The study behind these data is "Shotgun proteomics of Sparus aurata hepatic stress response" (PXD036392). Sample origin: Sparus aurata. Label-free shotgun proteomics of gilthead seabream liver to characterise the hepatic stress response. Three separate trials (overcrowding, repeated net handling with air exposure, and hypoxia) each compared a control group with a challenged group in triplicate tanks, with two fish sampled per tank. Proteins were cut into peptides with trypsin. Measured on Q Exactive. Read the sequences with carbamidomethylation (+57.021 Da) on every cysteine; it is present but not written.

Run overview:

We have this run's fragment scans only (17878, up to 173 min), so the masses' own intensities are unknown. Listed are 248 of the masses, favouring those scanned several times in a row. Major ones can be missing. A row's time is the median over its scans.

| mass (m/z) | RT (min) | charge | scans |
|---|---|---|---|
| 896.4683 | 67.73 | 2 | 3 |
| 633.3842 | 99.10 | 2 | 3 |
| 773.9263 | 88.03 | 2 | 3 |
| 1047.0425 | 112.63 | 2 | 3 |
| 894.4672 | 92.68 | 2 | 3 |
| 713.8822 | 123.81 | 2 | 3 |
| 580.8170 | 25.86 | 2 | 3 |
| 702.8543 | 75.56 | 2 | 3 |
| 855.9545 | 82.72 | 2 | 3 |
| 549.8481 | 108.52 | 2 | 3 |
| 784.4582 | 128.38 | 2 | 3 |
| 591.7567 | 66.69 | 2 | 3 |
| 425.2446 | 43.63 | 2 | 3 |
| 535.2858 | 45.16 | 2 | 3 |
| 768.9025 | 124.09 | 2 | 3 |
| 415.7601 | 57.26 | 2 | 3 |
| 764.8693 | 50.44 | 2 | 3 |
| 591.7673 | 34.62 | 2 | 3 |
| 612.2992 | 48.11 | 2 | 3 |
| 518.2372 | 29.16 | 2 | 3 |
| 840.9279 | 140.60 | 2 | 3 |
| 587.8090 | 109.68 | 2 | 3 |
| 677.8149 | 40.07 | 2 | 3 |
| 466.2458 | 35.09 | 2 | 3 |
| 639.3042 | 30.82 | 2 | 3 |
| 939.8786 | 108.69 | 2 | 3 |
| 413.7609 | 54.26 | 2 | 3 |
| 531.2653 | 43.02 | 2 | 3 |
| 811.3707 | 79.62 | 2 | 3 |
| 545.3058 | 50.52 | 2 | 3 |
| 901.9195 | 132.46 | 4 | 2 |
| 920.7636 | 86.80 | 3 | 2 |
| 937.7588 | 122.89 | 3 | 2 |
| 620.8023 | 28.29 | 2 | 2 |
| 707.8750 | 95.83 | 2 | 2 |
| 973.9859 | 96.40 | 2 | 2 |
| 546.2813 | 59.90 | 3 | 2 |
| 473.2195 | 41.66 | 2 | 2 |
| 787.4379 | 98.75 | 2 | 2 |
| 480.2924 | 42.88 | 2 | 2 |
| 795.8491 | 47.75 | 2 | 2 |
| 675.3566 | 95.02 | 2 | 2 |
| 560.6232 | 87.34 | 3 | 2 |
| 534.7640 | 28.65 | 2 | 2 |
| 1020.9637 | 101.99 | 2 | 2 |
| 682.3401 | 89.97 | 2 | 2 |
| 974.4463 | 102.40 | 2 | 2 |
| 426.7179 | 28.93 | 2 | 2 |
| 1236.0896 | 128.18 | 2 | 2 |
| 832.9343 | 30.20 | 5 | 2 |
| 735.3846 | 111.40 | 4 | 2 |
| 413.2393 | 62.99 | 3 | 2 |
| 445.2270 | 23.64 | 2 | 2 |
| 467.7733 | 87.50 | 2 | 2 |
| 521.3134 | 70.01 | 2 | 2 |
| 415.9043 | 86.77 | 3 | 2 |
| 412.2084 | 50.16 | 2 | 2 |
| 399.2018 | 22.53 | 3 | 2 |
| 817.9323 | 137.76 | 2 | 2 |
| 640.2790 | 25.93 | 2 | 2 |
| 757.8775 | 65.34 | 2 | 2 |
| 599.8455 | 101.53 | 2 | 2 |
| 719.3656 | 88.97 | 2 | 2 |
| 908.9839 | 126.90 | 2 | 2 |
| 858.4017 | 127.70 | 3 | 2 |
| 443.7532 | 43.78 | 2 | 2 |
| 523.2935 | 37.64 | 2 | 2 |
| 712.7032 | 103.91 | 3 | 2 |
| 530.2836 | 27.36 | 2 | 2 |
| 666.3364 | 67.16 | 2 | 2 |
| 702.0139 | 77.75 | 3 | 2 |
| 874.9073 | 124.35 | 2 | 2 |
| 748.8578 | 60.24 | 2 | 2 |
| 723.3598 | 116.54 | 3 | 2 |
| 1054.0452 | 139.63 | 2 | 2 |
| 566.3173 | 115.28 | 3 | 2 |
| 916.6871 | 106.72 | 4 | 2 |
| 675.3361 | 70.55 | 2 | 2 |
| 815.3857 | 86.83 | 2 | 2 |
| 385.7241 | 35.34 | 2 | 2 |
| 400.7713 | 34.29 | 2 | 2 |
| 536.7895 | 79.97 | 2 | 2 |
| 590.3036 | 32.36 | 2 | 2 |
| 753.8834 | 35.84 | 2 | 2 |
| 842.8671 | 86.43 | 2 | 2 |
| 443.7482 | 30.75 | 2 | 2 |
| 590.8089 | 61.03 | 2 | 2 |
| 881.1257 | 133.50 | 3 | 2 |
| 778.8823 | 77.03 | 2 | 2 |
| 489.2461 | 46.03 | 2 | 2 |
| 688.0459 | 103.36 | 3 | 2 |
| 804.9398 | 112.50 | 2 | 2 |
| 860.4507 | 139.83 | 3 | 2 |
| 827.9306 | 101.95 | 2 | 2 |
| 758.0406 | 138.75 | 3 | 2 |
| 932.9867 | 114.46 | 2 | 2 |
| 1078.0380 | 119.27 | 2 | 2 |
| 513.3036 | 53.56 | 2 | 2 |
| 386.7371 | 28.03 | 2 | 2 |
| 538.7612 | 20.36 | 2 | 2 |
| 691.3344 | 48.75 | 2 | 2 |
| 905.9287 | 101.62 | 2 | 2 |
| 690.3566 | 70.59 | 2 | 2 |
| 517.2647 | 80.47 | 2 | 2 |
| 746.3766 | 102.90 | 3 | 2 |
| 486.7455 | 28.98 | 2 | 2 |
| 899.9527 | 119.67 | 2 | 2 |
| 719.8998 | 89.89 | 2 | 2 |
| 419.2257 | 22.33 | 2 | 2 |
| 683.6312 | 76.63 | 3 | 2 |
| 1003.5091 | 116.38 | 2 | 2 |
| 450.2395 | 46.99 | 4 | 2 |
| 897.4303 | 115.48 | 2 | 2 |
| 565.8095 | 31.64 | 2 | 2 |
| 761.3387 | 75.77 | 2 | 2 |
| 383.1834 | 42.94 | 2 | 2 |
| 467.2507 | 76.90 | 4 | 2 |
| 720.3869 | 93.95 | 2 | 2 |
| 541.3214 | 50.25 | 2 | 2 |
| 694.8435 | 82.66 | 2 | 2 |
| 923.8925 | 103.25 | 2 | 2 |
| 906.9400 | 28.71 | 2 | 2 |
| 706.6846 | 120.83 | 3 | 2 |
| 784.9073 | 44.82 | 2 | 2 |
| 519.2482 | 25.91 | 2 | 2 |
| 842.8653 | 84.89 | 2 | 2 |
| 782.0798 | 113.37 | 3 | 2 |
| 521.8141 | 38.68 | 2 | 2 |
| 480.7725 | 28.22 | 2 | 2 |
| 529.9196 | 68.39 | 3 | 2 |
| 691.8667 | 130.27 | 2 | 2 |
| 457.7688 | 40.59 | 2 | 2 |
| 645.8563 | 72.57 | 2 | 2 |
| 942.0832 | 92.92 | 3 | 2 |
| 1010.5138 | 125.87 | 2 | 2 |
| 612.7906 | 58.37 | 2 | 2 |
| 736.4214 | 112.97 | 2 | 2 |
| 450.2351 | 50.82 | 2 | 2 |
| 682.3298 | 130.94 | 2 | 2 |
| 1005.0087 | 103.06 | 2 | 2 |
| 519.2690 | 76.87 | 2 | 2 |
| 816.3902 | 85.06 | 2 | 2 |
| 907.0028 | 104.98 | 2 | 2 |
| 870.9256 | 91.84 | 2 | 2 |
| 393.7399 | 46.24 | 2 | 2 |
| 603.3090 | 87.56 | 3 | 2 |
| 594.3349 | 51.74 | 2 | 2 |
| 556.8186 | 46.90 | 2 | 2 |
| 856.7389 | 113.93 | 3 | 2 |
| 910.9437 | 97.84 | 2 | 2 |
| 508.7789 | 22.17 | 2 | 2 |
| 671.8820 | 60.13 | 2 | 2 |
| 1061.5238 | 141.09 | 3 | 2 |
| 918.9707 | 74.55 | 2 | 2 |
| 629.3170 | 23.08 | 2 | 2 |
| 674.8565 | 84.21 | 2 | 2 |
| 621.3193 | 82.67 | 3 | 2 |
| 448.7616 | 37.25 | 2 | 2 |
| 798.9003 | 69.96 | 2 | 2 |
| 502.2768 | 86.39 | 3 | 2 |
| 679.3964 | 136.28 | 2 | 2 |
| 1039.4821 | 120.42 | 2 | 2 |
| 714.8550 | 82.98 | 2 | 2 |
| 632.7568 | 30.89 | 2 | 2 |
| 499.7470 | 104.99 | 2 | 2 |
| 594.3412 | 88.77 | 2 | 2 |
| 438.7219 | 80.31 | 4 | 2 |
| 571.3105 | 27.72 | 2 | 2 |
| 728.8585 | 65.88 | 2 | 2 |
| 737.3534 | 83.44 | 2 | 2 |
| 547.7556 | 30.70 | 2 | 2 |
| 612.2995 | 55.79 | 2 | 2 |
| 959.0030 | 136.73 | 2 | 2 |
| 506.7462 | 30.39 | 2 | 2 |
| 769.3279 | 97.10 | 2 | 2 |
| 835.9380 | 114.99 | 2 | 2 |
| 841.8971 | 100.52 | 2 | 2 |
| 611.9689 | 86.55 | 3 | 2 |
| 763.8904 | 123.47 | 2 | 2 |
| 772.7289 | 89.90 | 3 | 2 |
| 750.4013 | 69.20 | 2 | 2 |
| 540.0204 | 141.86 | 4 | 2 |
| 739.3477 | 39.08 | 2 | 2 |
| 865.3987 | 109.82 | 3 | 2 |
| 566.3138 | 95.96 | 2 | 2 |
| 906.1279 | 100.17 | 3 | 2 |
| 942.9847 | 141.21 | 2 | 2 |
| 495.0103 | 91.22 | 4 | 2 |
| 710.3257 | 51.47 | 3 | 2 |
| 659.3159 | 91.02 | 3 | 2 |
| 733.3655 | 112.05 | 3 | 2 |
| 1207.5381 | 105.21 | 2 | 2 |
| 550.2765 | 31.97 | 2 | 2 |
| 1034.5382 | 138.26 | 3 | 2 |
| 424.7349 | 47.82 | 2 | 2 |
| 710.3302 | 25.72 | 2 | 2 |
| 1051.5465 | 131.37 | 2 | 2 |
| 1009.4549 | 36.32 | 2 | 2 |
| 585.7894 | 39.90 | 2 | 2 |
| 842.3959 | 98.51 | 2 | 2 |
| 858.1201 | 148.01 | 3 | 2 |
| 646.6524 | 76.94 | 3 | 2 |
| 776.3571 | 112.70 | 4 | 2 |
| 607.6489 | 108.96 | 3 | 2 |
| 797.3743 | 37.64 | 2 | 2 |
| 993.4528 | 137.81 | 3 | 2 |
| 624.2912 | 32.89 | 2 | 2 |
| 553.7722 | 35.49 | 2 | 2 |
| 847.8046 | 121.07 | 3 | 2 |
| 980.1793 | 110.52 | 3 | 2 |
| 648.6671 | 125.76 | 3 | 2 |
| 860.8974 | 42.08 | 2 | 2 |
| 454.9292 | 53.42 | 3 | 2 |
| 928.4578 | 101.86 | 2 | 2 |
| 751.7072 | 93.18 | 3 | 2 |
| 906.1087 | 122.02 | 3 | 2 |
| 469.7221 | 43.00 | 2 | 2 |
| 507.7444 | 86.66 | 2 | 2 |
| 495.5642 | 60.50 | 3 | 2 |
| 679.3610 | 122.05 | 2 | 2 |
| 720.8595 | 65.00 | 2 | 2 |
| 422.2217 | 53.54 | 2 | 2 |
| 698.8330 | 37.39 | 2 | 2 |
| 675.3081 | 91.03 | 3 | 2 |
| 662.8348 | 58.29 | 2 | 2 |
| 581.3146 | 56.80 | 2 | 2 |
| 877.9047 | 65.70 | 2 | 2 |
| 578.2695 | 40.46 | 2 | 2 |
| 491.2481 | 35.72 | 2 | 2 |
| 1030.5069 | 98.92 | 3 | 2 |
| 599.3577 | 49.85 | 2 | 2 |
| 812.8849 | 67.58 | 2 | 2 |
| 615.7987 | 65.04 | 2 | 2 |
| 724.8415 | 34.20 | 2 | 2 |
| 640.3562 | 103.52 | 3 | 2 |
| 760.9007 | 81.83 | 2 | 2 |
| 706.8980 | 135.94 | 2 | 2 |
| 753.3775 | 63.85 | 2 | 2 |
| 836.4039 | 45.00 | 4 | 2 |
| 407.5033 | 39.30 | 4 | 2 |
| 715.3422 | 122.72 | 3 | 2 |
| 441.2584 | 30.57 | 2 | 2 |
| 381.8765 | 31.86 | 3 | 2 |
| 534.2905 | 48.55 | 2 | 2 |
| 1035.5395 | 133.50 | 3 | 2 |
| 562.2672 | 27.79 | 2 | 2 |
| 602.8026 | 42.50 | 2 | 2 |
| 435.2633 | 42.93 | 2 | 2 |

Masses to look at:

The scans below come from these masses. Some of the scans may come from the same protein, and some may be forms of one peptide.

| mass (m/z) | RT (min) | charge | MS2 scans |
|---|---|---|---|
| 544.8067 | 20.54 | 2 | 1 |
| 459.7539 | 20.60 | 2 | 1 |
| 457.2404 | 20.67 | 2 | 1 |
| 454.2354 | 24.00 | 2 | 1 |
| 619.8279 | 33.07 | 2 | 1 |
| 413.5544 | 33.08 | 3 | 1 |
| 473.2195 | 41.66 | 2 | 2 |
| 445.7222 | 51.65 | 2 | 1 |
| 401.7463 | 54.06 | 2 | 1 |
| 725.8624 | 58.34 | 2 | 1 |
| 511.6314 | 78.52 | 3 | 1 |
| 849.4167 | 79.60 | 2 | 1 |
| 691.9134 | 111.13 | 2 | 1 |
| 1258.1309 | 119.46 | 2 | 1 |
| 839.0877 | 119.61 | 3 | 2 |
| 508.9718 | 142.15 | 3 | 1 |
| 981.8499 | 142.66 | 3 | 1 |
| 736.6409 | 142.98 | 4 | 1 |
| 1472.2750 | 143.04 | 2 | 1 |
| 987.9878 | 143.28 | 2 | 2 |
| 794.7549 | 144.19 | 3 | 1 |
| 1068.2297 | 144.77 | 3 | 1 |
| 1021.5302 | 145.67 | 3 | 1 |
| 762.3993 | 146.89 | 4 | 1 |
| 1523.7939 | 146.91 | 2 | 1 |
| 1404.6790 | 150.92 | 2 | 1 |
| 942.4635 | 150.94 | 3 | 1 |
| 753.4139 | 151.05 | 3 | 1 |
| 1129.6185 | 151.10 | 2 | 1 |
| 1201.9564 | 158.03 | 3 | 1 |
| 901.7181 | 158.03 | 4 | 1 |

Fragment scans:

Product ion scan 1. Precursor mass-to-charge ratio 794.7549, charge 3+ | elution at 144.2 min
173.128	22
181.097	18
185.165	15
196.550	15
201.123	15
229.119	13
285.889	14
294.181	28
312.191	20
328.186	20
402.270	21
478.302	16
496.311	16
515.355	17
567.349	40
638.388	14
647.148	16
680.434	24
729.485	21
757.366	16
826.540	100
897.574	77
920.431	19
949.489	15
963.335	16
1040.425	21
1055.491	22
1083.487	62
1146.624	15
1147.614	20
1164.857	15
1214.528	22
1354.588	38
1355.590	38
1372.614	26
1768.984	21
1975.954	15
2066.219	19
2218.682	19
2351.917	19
Assigned peaks: 402.27: y4 | 515.36: y5 | 729.49: y7 | 826.54: y8 | 897.57: y9 | 757.37: b8 | 920.43: b9 | 1083.49: b10 | 1214.53: b11 | 1354.59: b13-H2O | 1055.49: a10 | 173.13: int. SI-CO | 201.12: int. SI | 294.18: int. PTL-H2O | 312.19: int. PTL | 496.31: int. PTLLA | 567.35: int. PTLLAA | 1355.59: b13-H2O isotope
Peptide: SAGVAFHSYYMASIAPTLLAALK
Chance of being right: 0.90
Alternatives: none

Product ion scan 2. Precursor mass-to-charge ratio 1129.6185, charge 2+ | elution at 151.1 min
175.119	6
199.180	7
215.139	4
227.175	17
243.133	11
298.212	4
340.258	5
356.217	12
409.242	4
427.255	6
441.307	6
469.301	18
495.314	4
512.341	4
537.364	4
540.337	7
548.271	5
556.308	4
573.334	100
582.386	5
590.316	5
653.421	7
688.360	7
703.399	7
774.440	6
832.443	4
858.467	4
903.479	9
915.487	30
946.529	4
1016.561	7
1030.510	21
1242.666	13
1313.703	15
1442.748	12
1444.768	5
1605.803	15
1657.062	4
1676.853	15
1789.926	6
Assigned peaks: 175.12: y1 | 573.33: y5 | 688.36: y6 | 858.47: y8 | 915.49: y9 | 1030.51: y10 | 1242.67: y12 | 1313.70: y13 | 1442.75: y14 | 1605.80: y15 | 1676.85: y16 | 1789.93: y17 | 227.18: b2 | 340.26: b3 | 469.30: b4 | 582.39: b5 | 653.42: b6 | 1016.56: b9 | 556.31: y5-NH3 | 199.18: a2 | 441.31: a4 | 215.14: int. TL | 243.13: int. LE | 356.22: int. LLE | 427.26: int. LEIA
Peptide: LLLEIAYEAIVDGGLDPSTLR
Chance of being right: 0.99
Alternatives: none

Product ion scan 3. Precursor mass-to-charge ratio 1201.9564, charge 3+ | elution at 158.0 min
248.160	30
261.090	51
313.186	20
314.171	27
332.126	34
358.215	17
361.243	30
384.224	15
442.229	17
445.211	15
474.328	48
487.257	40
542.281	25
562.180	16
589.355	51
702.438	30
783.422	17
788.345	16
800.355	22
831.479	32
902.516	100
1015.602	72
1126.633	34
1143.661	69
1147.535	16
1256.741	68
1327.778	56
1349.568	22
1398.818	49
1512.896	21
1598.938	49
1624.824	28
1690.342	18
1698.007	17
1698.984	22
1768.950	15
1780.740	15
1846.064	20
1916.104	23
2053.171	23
Assigned peaks: 248.16: y2 | 361.24: y3 | 474.33: y4 | 589.36: y5 | 702.44: y6 | 831.48: y7 | 902.52: y8 | 1015.60: y9 | 1143.66: y10 | 1256.74: y11 | 1327.78: y12 | 1398.82: y13 | 1598.94: y15 | 1698.01: y16 | 1916.10: y18 | 2053.17: y19 | 358.22: b3 | 487.26: b4 | 788.35: b7 | 1126.63: y10-NH3 | 261.09: int. ME | 313.19: int. AIQ | 314.17: int. IAE | 332.13: int. MEA | 384.22: int. AAIQ | 442.23: int. QIAE | 445.21: int. LMEA
Peptide: LLMEADDATFEDTVHAFVSLAAIQIAEIDLLTK
Chance of being right: 0.99
Alternatives: none

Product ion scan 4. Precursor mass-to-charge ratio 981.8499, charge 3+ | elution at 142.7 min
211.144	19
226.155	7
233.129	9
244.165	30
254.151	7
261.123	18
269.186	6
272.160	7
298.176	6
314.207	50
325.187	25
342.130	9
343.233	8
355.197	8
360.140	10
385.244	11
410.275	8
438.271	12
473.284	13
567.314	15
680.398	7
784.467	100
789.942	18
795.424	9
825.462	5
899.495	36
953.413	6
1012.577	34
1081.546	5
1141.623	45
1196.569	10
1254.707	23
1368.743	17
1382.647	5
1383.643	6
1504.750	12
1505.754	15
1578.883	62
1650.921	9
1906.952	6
Assigned peaks: 244.17: y2 | 343.23: y3 | 1081.55: y9 | 1196.57: y10 | 1382.65: y11 | 1906.95: y16 | 261.12: b2 | 226.16: y2-H2O | 233.13: a2 | 1383.64: y11 isotope
Peptide: YPVPVGTPLISPLVQWDHAQTWDVPK
Chance of being right: 0.90
Alternatives: none
Probably co-isolated: SLLAPLNLEIDPTIQAVR [z=2] - 314.21: b3 | 385.24: b4 | 473.28: y4 | 784.47: y7 | 899.50: y8 | 1012.58: y9 | 1141.62: y10 | 1254.71: y11 | 1368.74: y12 | 1578.88: y14

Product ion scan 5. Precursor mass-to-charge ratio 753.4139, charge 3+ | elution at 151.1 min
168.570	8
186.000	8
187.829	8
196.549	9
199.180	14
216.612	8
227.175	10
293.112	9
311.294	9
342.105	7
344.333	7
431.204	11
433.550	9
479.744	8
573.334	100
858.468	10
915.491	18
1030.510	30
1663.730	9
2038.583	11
The same neutral mass as scan 2, in a different charge state and at about the same time. The peaks in common include scan 2's b2, y5, y8, y9 and y10.
Assigned peaks: 573.33: y5 | 858.47: y8 | 915.49: y9 | 1030.51: y10 | 227.18: b2 | 199.18: a2 | 293.11: int. YE
Peptide: LLLEIAYEAIVDGGLDPSTLR
Chance of being right: 0.90
Alternatives: none

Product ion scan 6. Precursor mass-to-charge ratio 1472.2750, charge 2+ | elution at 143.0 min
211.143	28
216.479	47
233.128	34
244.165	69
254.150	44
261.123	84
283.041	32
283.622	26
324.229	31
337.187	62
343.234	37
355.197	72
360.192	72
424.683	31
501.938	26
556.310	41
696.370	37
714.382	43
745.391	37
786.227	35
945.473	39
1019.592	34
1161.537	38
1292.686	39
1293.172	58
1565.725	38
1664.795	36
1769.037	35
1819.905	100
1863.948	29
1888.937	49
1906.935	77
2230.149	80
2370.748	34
Same neutral mass as scan 4, in a different charge state and at about the same time. Recurring here: scan 4's b2, y2, y3 and y16.
Assigned peaks: 244.17: y2 | 343.23: y3 | 745.39: y6 | 1819.91: y15 | 1906.94: y16 | 2230.15: y19 | 1292.69: y23²⁺ | 261.12: b2 | 360.19: b3 | 556.31: b5 | 714.38: b7 | 1888.94: y16-H2O | 945.47: y16-NH3²⁺ | 696.37: b7-H2O | 1019.59: b10-H2O | 233.13: a2 | 211.14: int. PL | 254.15: int. PVG | 324.23: int. PLI | 355.20: int. PVGT
Peptide: YPVPVGTPLISPLVQWDHAQTWDVPK
Chance of being right: 0.90
Alternatives: none

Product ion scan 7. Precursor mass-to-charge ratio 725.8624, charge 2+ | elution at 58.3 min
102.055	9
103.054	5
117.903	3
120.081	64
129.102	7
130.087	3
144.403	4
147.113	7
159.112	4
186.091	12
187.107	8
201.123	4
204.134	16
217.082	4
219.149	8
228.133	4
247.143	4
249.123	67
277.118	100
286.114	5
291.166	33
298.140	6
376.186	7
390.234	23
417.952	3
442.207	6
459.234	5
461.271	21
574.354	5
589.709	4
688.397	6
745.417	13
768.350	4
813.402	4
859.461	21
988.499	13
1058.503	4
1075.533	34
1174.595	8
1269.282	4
Assigned peaks: 147.11: y1 | 204.13: y2 | 291.17: y3 | 390.23: y4 | 461.27: y5 | 574.35: y6 | 688.40: y7 | 745.42: y8 | 859.46: y9 | 988.50: y10 | 1075.53: y11 | 1174.60: y12 | 277.12: b2 | 376.19: b3 | 129.10: y1-H2O | 130.09: y1-NH3 | 187.11: y2-NH3 | 1058.50: y11-NH3 | 249.12: a2 | 217.08: int. SE | 228.13: int. NL | 286.11: int. NGN | 102.06: immonium E | 120.08: immonium F
Peptide: FEVSENGNLAVSGK
Chance of being right: 0.99
Alternatives: none

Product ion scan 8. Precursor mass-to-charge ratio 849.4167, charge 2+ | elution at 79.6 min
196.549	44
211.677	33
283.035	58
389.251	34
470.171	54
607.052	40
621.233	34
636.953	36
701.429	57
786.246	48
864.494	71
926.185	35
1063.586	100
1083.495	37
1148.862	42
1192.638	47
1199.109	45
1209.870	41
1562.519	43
Assigned peaks: 389.25: y3 | 701.43: y6 | 864.49: y7 | 1063.59: y9 | 1192.64: y10
Peptide: EQM(+15.99)TEQAYVNVLTR
Chance of being right: 0.90
Alternatives: none

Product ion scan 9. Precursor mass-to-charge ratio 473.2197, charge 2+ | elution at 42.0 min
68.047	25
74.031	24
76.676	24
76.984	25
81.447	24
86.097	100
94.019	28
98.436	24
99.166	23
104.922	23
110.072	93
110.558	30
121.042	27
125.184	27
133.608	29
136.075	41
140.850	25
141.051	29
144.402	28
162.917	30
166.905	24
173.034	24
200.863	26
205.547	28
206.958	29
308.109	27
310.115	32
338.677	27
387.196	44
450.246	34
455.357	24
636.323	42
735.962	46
Assigned peaks: 450.25: y4 | 636.32: y5 | 387.20: y6²⁺ | 310.12: b3 | 110.07: immonium H
Peptide: DGHWGAFR
Chance of being right: 0.90
Alternatives: none

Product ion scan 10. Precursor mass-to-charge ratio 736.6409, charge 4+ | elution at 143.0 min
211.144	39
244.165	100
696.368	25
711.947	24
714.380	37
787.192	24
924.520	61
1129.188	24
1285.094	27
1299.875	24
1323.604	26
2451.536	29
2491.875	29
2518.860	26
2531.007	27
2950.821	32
Assigned peaks: 244.17: y2 | 714.38: b7 | 924.52: b9 | 696.37: b7-H2O | 211.14: int. PL
Peptide: YPVPVGTPLISPLVQWDHAQTWDVPK
Chance of being right: 0.60
Alternatives: something else (0.40)

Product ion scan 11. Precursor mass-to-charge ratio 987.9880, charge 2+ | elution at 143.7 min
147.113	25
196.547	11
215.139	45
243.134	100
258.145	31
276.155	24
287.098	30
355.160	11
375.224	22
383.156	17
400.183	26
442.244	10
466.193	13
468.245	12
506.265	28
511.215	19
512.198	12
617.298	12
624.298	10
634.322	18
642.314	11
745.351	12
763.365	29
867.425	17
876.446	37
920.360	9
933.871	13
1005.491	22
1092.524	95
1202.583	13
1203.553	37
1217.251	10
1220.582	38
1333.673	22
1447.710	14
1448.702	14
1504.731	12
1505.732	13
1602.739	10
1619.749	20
Assigned peaks: 147.11: y1 | 276.16: y2 | 375.22: y3 | 506.27: y4 | 634.32: y5 | 763.37: y6 | 876.45: y7 | 1005.49: y8 | 1092.52: y9 | 1220.58: y10 | 1333.67: y11 | 1447.71: y12 | 1504.73: y13 | 1619.75: y14 | 243.13: b2 | 642.31: b6 | 258.15: y2-H2O | 617.30: y5-NH3 | 745.35: y6-H2O | 1203.55: y10-NH3 | 1602.74: y14-NH3 | 624.30: b6-H2O | 215.14: a2 | 287.10: int. N(+0.98)GN | 400.18: int. LN(+0.98)GN | 1448.70: y12 isotope | 1505.73: y13 isotope
Peptide: LELN(+0.98)GNLQSELEQMVEK
Chance of being right: 0.90
Alternatives: LELNGN(+0.98)LQSELEQMVEK (0.05)

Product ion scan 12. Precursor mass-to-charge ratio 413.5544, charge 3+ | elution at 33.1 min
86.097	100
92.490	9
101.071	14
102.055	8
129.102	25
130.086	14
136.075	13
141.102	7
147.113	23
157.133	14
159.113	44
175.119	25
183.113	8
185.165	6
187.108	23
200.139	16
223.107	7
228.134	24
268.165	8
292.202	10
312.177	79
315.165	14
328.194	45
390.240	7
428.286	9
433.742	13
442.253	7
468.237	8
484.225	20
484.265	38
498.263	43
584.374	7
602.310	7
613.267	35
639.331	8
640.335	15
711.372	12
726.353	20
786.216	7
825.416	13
Assigned peaks: 175.12: y1 | 312.18: y2 | 484.23: y4 | 613.27: y5 | 726.35: y6 | 825.42: y7 | 187.11: b2 | 468.24: y8-H2O²⁺ | 268.17: b3-H2O | 159.11: a2 | 200.14: int. VQ-CO | 228.13: int. VQ | 315.17: int. SVQ | 86.10: immonium L/I | 101.07: immonium Q | 102.06: immonium E
Peptide: VSVQVIEGDHR
Chance of being right: 0.99
Alternatives: none

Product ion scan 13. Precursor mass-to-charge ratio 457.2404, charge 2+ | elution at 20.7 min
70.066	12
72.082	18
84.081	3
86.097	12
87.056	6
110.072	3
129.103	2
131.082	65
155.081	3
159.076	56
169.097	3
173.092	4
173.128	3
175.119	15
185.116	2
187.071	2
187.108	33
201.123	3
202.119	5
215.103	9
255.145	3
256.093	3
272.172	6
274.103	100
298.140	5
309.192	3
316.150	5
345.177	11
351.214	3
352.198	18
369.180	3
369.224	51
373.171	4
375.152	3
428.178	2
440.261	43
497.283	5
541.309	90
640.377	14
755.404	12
Assigned peaks: 175.12: y1 | 272.17: y2 | 369.22: y3 | 440.26: y4 | 541.31: y5 | 640.38: y6 | 755.40: y7 | 159.08: b2 | 274.10: b3 | 373.17: b4 | 255.15: y2-NH3 | 351.21: y3-H2O | 352.20: y3-NH3 | 256.09: b3-H2O | 131.08: a2 | 345.18: a4 | 155.08: int. TA-H2O | 169.10: int. AP | 173.09: int. TA | 173.13: int. VT-CO | 187.07: int. AD | 187.11: int. DV-CO | 201.12: int. VT | 215.10: int. DV | 298.14: int. DVT-H2O | 316.15: int. DVT | 70.07: immonium P | 72.08: immonium V
Peptide: SADVTAPPR
Chance of being right: 0.99
Alternatives: none

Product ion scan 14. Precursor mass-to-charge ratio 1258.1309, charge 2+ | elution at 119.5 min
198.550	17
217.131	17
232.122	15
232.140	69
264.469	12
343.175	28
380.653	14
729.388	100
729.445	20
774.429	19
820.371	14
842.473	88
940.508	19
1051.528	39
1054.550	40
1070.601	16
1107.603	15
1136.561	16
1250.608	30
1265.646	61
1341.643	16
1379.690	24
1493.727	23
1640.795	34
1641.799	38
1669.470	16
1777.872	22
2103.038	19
Assigned peaks: 232.14: y2 | 729.39: y7 | 842.47: y8 | 1054.55: y10 | 1265.65: y12 | 1379.69: y13 | 1493.73: y14 | 1640.80: y15 | 1777.87: y16 | 1051.53: y19²⁺ | 343.18: b3 | 1136.56: b10 | 1250.61: b11 | 1641.80: y15 isotope
Peptide: GVWAPNLHFNNPNPDIPALTDGR
Chance of being right: 0.99
Alternatives: none

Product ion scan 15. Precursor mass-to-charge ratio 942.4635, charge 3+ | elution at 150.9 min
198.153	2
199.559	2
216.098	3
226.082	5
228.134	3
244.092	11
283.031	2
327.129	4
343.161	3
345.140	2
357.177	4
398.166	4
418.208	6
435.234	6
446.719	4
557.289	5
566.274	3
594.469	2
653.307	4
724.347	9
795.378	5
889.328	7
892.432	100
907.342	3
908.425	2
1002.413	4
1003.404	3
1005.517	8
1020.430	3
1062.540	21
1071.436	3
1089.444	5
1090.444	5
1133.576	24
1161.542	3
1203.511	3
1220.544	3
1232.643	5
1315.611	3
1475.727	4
Assigned peaks: 435.23: y3 | 566.27: y4 | 653.31: y5 | 724.35: y6 | 795.38: y7 | 908.43: y8 | 244.09: b2 | 345.14: b3 | 907.34: b8 | 1020.43: b9 | 1220.54: b11 | 418.21: y3-NH3 | 226.08: b2-H2O | 327.13: b3-H2O | 398.17: b4-H2O | 889.33: b8-H2O | 1002.41: b9-H2O | 1003.40: b9-NH3 | 1089.44: b10-H2O | 1090.44: b10-NH3 | 1203.51: b11-NH3 | 1315.61: b12-H2O | 216.10: a2 | 228.13: int. VAG | 343.16: int. NEV | 357.18: int. LNE
Peptide: ENTADDNFLSLLNEVAGIP(+15.99)AASMPYR isolated at M+1
Chance of being right: 0.90
Alternatives: none

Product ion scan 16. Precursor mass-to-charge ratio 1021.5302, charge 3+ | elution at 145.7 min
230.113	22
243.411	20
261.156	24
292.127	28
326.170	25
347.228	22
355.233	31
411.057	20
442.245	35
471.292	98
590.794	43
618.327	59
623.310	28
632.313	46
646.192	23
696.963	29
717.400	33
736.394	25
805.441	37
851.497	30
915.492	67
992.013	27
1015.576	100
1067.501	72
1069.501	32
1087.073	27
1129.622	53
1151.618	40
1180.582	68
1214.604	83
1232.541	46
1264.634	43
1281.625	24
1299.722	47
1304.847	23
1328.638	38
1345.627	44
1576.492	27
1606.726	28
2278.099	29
Assigned peaks: 261.16: y2 | 471.29: y4 | 618.33: y5 | 717.40: y6 | 915.49: y8 | 1214.60: y11 | 1328.64: y12 | 623.31: b6 | 736.39: b7 | 1067.50: b10 | 1180.58: b11 | 590.79: b11²⁺ | 1281.63: b12 | 851.50: y8-CH4SO | 632.31: b12-H2O²⁺ | 230.11: int. TQ | 355.23: int. QLL
Peptide: DGIHSLLESDLTQLLVNPSDPTVM(+15.99)PLNK
Chance of being right: 0.90
Alternatives: none

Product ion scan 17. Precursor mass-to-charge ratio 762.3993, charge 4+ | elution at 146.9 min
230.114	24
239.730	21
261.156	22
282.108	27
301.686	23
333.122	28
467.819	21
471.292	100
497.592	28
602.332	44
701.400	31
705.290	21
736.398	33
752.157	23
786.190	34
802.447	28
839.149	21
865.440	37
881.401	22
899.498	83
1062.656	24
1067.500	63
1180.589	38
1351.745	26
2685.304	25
Against scan 16, the neutral mass is about 16.00 Da lighter. Shared peaks include that scan's b7, b10, b11, y2 and y4. Moved by the same mass: that scan's y5 to 602.33, y6 to 701.40, y8 to 899.50.
Assigned peaks: 261.16: y2 | 471.29: y4 | 602.33: y5 | 701.40: y6 | 802.45: y7 | 899.50: y8 | 736.40: b7 | 865.44: b8 | 1067.50: b10 | 1180.59: b11 | 230.11: int. TQ
Peptide: DGIHSLLESDLTQLLVNPSDPTVMPLNK
Chance of being right: 0.90
Alternatives: none

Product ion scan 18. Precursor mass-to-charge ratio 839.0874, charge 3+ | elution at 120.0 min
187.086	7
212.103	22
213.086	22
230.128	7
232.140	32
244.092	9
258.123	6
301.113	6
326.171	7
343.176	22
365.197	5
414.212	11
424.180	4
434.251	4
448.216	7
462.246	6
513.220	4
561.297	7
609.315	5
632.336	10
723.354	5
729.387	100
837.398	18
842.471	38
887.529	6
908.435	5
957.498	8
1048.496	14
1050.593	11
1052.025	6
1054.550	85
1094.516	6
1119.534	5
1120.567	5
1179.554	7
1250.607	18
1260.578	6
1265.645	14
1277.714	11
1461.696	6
The same neutral mass as scan 14, at another charge. The peaks in common include that scan's b3, b11, y2, y7, y8, y10 and y12.
Assigned peaks: 232.14: y2 | 448.22: y4 | 561.30: y5 | 632.34: y6 | 729.39: y7 | 365.20: y7²⁺ | 842.47: y8 | 957.50: y9 | 1054.55: y10 | 1265.65: y12 | 343.18: b3 | 414.21: b4 | 1250.61: b11 | 1461.70: b13 | 837.40: b15²⁺ | 1119.53: b10-NH3 | 212.10: int. PN | 213.09: int. PD | 230.13: int. WA-CO | 258.12: int. WA | 326.17: int. PDI | 424.18: int. PNPD | 462.25: int. PNLH | 513.22: int. HFNN | 609.32: int. PNLHF | 723.35: int. PNLHFN
Peptide: GVWAPNLHFNNPNPDIPALTDGR
Chance of being right: 0.99
Alternatives: none

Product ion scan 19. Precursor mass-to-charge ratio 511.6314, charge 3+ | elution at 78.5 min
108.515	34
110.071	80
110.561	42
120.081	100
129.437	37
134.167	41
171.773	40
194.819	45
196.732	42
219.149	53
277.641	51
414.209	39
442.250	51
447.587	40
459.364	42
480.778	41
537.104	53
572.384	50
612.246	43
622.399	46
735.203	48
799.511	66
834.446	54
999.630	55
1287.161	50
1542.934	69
Assigned peaks: 572.38: y5 | 799.51: y7 | 999.63: y9 | 219.15: a2 | 120.08: immonium F
Peptide: VFSEASLNLVAVRK
Chance of being right: 0.60
Alternatives: something else (0.40)

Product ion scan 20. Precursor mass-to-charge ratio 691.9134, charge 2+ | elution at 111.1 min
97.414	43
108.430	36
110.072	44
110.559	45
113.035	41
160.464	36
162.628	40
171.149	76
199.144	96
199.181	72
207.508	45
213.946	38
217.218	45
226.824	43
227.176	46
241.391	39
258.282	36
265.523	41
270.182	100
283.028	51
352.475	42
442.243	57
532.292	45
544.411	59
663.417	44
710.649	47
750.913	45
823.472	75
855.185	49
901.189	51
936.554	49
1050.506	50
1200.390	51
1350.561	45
Assigned peaks: 532.29: y4 | 199.14: b2 | 270.18: b3 | 171.15: a2
Peptide: VVALLNIQPM(+15.99)LR
Chance of being right: 0.90
Alternatives: none

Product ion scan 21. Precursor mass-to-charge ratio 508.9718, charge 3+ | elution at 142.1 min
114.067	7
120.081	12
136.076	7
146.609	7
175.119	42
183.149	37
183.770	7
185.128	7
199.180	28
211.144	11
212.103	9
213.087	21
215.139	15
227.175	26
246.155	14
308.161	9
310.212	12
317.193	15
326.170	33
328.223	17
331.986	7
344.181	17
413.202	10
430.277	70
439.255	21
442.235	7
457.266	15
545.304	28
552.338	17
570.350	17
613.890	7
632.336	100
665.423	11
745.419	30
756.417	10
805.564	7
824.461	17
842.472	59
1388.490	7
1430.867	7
Assigned peaks: 175.12: y1 | 246.16: y2 | 317.19: y3 | 430.28: y4 | 545.30: y5 | 632.34: y6 | 745.42: y7 | 842.47: y8 | 227.18: b2 | 457.27: b4 | 570.35: b5 | 308.16: y6-NH3²⁺ | 824.46: y8-H2O | 439.26: b4-H2O | 552.34: b5-H2O | 665.42: b6-H2O | 199.18: a2 | 328.22: a3 | 183.15: int. LP-CO | 185.13: int. LA | 211.14: int. LP | 215.14: int. TL | 326.17: int. LET-H2O | 344.18: int. LET | 413.20: int. PLSD
Peptide: LLETLLPLSDLAAR
Chance of being right: 0.98
Alternatives: none

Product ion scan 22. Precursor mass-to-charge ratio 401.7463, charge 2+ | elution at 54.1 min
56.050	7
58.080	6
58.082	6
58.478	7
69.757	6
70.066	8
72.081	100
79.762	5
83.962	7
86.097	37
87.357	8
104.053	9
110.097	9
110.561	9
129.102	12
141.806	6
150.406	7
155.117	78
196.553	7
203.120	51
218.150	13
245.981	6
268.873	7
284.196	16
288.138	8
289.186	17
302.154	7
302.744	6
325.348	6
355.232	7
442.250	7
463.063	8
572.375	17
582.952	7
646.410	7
Assigned peaks: 218.15: y2 | 289.19: y3 | 572.38: y6 | 288.14: b3 | 129.10: y1-H2O | 203.12: a2 | 284.20: int. GLL | 302.15: int. MGL | 355.23: int. GLLA | 72.08: immonium V | 86.10: immonium L/I | 104.05: immonium M
Peptide: VMGLLAAK
Chance of being right: 0.98
Alternatives: none

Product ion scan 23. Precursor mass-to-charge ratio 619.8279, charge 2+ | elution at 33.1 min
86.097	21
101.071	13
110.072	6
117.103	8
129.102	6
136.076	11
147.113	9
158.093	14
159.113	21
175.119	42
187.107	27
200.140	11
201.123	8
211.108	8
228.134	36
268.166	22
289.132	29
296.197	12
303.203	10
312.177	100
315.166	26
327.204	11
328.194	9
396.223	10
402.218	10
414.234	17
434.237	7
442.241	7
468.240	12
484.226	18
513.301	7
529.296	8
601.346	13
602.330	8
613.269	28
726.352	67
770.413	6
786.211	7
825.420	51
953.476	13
The same neutral mass as scan 12, at another charge and at about the same time. Shared peaks include scan 12's b2, y1, y2, y4, y5, y6 and y7.
Assigned peaks: 175.12: y1 | 312.18: y2 | 484.23: y4 | 613.27: y5 | 726.35: y6 | 825.42: y7 | 953.48: y8 | 187.11: b2 | 414.23: b4 | 513.30: b5 | 158.09: y1-NH3 | 468.24: y8-H2O²⁺ | 268.17: b3-H2O | 396.22: b4-H2O | 159.11: a2 | 200.14: int. VQ-CO | 228.13: int. VQ | 315.17: int. SVQ | 327.20: int. VQV | 86.10: immonium L/I | 101.07: immonium Q | 110.07: immonium H
Peptide: VSVQVIEGDHR
Chance of being right: 0.99
Alternatives: none

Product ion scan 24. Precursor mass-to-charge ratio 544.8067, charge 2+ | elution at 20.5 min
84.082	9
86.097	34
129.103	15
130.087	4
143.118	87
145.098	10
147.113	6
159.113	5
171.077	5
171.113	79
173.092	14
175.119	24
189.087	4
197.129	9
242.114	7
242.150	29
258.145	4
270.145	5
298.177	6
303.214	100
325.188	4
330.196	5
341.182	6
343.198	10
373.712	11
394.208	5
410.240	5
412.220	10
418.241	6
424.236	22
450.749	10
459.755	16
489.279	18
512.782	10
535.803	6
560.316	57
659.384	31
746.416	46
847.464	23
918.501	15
Assigned peaks: 175.12: y1 | 303.21: y2 | 418.24: y3 | 489.28: y4 | 560.32: y5 | 659.38: y6 | 330.20: y6²⁺ | 746.42: y7 | 373.71: y7²⁺ | 847.46: y8 | 424.24: y8²⁺ | 918.50: y9 | 459.76: y9²⁺ | 171.11: b2 | 242.15: b3 | 343.20: b4 | 450.75: y9-H2O²⁺ | 325.19: b4-H2O | 412.22: b5-H2O | 143.12: a2 | 535.80: parent-H2O²⁺ | 145.10: int. AT-CO | 171.08: int. TS-H2O | 173.09: int. AT | 189.09: int. TS | 258.15: int. SVA | 84.08: immonium K-NH3 | 86.10: immonium L/I
Peptide: GLATSVAADKR
Chance of being right: 0.99
Alternatives: none

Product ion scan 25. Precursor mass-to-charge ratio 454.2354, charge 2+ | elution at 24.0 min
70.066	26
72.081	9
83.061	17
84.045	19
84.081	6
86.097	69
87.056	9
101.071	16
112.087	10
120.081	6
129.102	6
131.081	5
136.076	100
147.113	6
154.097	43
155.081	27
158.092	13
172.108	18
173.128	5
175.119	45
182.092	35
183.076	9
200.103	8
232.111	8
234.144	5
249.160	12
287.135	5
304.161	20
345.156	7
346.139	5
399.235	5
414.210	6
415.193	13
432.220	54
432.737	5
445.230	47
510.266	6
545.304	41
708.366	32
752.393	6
Assigned peaks: 175.12: y1 | 304.16: y2 | 432.22: y3 | 545.30: y4 | 708.37: y5 | 200.10: b2 | 158.09: y1-NH3 | 287.14: y2-NH3 | 414.21: y3-H2O | 415.19: y3-NH3 | 182.09: b2-H2O | 183.08: b2-NH3 | 345.16: b3-H2O | 346.14: b3-NH3 | 101.07: a1 | 172.11: a2 | 445.23: parent-H2O²⁺ | 84.05: immonium E-H2O | 86.10: immonium L/I | 112.09: immonium R-NH3 | 136.08: immonium Y
Peptide: QAYLQER
Chance of being right: 0.99
Alternatives: none

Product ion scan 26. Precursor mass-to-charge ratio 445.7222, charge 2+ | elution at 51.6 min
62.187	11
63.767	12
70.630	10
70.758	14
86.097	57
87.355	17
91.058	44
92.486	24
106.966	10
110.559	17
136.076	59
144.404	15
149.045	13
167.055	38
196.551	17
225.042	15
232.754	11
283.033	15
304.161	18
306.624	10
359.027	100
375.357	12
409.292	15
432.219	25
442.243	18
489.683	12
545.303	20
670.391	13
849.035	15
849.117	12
Against scan 25, this peptide measures about 17.03 Da lighter. Shared peaks include scan 25's y2, y3 and y4.
Assigned peaks: 304.16: y2 | 432.22: y3 | 545.30: y4 | 86.10: immonium L/I | 136.08: immonium Y
Peptide: (-17.03)-QAYLQER
Chance of being right: 0.95
Alternatives: none

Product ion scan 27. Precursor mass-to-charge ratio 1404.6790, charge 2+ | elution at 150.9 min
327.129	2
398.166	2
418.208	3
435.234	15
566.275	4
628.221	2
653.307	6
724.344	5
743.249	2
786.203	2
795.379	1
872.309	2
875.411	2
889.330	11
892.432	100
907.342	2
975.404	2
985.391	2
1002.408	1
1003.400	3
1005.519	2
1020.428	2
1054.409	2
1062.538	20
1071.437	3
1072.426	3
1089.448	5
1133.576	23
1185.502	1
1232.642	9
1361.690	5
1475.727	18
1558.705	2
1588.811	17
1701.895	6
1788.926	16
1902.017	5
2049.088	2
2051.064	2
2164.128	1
Assigned peaks: 435.23: y3 | 566.28: y4 | 653.31: y5 | 724.34: y6 | 795.38: y7 | 892.43: y8 | 1005.52: y9 | 1062.54: y10 | 1133.58: y11 | 1232.64: y12 | 1361.69: y13 | 1475.73: y14 | 1588.81: y15 | 1701.90: y16 | 1788.93: y17 | 1902.02: y18 | 2049.09: y19 | 907.34: b8 | 1020.43: b9 | 418.21: y3-NH3 | 875.41: y8-NH3 | 327.13: b3-H2O | 398.17: b4-H2O | 628.22: b6-H2O | 743.25: b7-NH3 | 889.33: b8-H2O | 1002.41: b9-H2O | 1003.40: b9-NH3 | 1089.45: b10-H2O | 1558.71: b14-H2O
Peptide: ENTADDNFLSLLNEVAGIPAASMPYR
Chance of being right: 0.99
Alternatives: none

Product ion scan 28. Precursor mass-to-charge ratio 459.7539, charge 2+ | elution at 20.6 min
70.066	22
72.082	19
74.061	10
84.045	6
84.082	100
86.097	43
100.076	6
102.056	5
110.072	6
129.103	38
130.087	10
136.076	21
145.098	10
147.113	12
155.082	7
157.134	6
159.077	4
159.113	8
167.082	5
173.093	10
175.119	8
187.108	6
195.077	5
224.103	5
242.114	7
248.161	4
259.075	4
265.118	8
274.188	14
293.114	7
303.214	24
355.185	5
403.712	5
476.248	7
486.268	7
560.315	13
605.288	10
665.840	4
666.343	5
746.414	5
Relative to scan 24, this peptide measures about 170.11 Da lighter. Shared peaks include that scan's y1, y2, y5 and y7. Shifted by that mass: that scan's b4 to 173.09 (b2 here).
Assigned peaks: 175.12: y1 | 303.21: y2 | 560.32: y5 | 746.41: y7 | 173.09: b2 | 155.08: b2-H2O | 242.11: b3-H2O | 145.10: a2 | 72.08: immonium V | 74.06: immonium T | 84.08: immonium K-NH3
Peptide: ATSVAADKR
Chance of being right: 0.98
Alternatives: none

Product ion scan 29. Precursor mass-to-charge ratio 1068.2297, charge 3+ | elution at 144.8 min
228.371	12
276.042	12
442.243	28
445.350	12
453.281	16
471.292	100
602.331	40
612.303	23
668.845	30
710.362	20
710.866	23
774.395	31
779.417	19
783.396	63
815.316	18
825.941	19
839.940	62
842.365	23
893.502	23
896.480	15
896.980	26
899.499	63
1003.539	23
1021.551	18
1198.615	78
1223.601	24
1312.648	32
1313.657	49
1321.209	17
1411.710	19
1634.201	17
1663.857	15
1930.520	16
Against scan 17, the neutral mass is about 156.10 Da heavier. The peaks in common include scan 17's y4, y5 and y8. Moved by the same mass: that scan's b8 to 1021.55 (b9 here), b10 to 1223.60 (b11 here).
Assigned peaks: 471.29: y4 | 602.33: y5 | 899.50: y8 | 1198.62: y11 | 1312.65: y12 | 1411.71: y13 | 442.24: b4 | 779.42: b7 | 1021.55: b9 | 1223.60: b11 | 612.30: b11²⁺ | 668.85: b12²⁺ | 783.40: b14²⁺ | 839.94: b15²⁺ | 896.48: b16²⁺ | 453.28: y4-H2O | 1003.54: b9-H2O | 710.36: b13-H2O²⁺ | 774.40: b14-H2O²⁺ | 710.87: b13-H2O²⁺ isotope | 896.98: b16²⁺ isotope | 1313.66: y12 isotope
Peptide: RDGIHSLLESDLTQLLVNPSDPTVMPLNK
Chance of being right: 0.90
Alternatives: none

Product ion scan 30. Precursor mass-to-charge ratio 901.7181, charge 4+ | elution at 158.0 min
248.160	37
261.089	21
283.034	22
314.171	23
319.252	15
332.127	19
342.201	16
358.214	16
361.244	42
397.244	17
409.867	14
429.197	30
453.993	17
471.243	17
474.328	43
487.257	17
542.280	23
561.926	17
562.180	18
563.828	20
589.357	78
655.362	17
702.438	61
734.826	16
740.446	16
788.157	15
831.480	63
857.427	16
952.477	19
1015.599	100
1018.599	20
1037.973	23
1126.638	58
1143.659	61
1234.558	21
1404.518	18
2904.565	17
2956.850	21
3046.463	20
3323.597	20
Same neutral mass as scan 3, at another charge and at about the same time. Recurring here: scan 3's y2, y3, y4, y5, y6, y7, y9 and y10.
Assigned peaks: 248.16: y2 | 361.24: y3 | 474.33: y4 | 589.36: y5 | 702.44: y6 | 831.48: y7 | 1015.60: y9 | 1143.66: y10 | 358.21: b3 | 487.26: b4 | 1126.64: y10-NH3 | 1037.97: b19-H2O²⁺ | 261.09: int. ME | 314.17: int. IAE | 332.13: int. MEA | 342.20: int. IDL | 429.20: int. AEID | 471.24: int. EIDL
Peptide: LLMEADDATFEDTVHAFVSLAAIQIAEIDLLTK
Chance of being right: 0.90
Alternatives: none

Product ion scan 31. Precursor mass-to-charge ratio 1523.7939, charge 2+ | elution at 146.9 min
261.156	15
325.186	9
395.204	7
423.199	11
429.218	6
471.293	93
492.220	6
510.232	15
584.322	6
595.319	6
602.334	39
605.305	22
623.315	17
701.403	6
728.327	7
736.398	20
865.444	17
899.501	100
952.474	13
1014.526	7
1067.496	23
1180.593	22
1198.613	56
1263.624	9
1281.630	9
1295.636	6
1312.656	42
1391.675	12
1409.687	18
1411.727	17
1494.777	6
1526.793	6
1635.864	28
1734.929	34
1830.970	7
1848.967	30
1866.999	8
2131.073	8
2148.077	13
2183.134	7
The same neutral mass as scan 17, in a different charge state and at about the same time. Recurring here: that scan's b8, b10, b11, y2, y4, y5, y6 and y8.
Assigned peaks: 261.16: y2 | 471.29: y4 | 602.33: y5 | 701.40: y6 | 899.50: y8 | 1014.53: y9 | 1198.61: y11 | 1312.66: y12 | 1411.73: y13 | 1867.00: y17 | 423.20: b4 | 510.23: b5 | 623.32: b6 | 736.40: b7 | 865.44: b8 | 952.47: b9 | 1067.50: b10 | 1180.59: b11 | 1281.63: b12 | 1409.69: b13 | 1635.86: b15 | 1734.93: b16 | 1848.97: b17 | 2148.08: b20 | 1295.64: y12-NH3 | 492.22: b5-H2O | 605.31: b6-H2O | 1263.62: b12-H2O | 1391.68: b13-H2O | 1830.97: b17-H2O | 2131.07: b20-NH3 | 395.20: a4 | 595.32: a6 | 325.19: int. PLN | 429.22: int. PTVM
Peptide: DGIHSLLESDLTQLLVNPSDPTVMPLNK
Chance of being right: 0.99
Alternatives: none

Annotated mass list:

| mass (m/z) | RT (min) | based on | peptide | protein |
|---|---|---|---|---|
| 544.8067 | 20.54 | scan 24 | GLATSVAADKR | FASN |
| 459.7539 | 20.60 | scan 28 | ATSVAADKR | FASN |
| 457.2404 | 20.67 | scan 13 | SADVTAPPR | FASN |
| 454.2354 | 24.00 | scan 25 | QAYLQER | FASN |
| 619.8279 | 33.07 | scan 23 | VSVQVIEGDHR | FASN |
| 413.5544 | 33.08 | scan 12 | VSVQVIEGDHR | FASN |
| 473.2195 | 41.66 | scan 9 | DGHWGAFR | FASN |
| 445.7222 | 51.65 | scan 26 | (-17.03)-QAYLQER | FASN |
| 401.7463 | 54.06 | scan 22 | VMGLLAAK | FASN |
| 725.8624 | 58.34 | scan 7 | FEVSENGNLAVSGK | FASN |
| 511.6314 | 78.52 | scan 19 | VFSEASLNLVAVRK (uncertain) | FASN, if the peptide is right |
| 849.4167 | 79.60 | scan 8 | EQM(+15.99)TEQAYVNVLTR | FASN |
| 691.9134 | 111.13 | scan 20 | VVALLNIQPM(+15.99)LR | FASN |
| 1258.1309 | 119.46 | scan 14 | GVWAPNLHFNNPNPDIPALTDGR | FASN |
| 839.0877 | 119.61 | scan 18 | GVWAPNLHFNNPNPDIPALTDGR | FASN |
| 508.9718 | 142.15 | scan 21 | LLETLLPLSDLAAR | FASN |
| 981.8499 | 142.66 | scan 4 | YPVPVGTPLISPLVQWDHAQTWDVPK | FASN |
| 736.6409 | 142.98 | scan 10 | YPVPVGTPLISPLVQWDHAQTWDVPK (uncertain) | FASN, if the peptide is right |
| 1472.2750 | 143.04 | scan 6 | YPVPVGTPLISPLVQWDHAQTWDVPK | FASN |
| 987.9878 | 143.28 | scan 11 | LELN(+0.98)GNLQSELEQMVEK (site uncertain) | FASN |
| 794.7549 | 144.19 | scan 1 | SAGVAFHSYYMASIAPTLLAALK | FASN |
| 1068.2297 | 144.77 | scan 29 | RDGIHSLLESDLTQLLVNPSDPTVMPLNK | FASN |
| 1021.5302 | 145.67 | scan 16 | DGIHSLLESDLTQLLVNPSDPTVM(+15.99)PLNK | FASN |
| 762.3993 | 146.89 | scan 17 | DGIHSLLESDLTQLLVNPSDPTVMPLNK | FASN |
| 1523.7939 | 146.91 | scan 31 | DGIHSLLESDLTQLLVNPSDPTVMPLNK | FASN |
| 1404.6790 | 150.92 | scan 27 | ENTADDNFLSLLNEVAGIPAASMPYR | FASN |
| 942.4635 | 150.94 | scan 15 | ENTADDNFLSLLNEVAGIP(+15.99)AASMPYR isolated at M+1 | FASN |
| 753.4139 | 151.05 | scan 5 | LLLEIAYEAIVDGGLDPSTLR | FASN |
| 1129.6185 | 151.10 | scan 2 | LLLEIAYEAIVDGGLDPSTLR | FASN |
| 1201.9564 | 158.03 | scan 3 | LLMEADDATFEDTVHAFVSLAAIQIAEIDLLTK | FASN |
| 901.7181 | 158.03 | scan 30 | LLMEADDATFEDTVHAFVSLAAIQIAEIDLLTK | FASN |

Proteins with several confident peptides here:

- Scans 1, 2, 3, 4, 5, 6, 7, 8, 9, 11, 12, 13, 14, 15, 16, 17, 18, 20, 21, 22, 23, 24, 25, 26, 27, 28, 29, 30 and 31: 20 peptides of Fatty acid synthase (FASN, A0A671VHI6). These scans cover residues 81-101, 351-373, 410-418, 443-468, 515-547, 655-677, 799-824, 923-936, 1174-1190, 1242-1253, 1497-1504, 1514-1527, 1602-1620, 1694-1700, 2193-2221, 2365-2378 and 2454-2464 of its 2493 residues. Scans 10 and 19 may belong here too.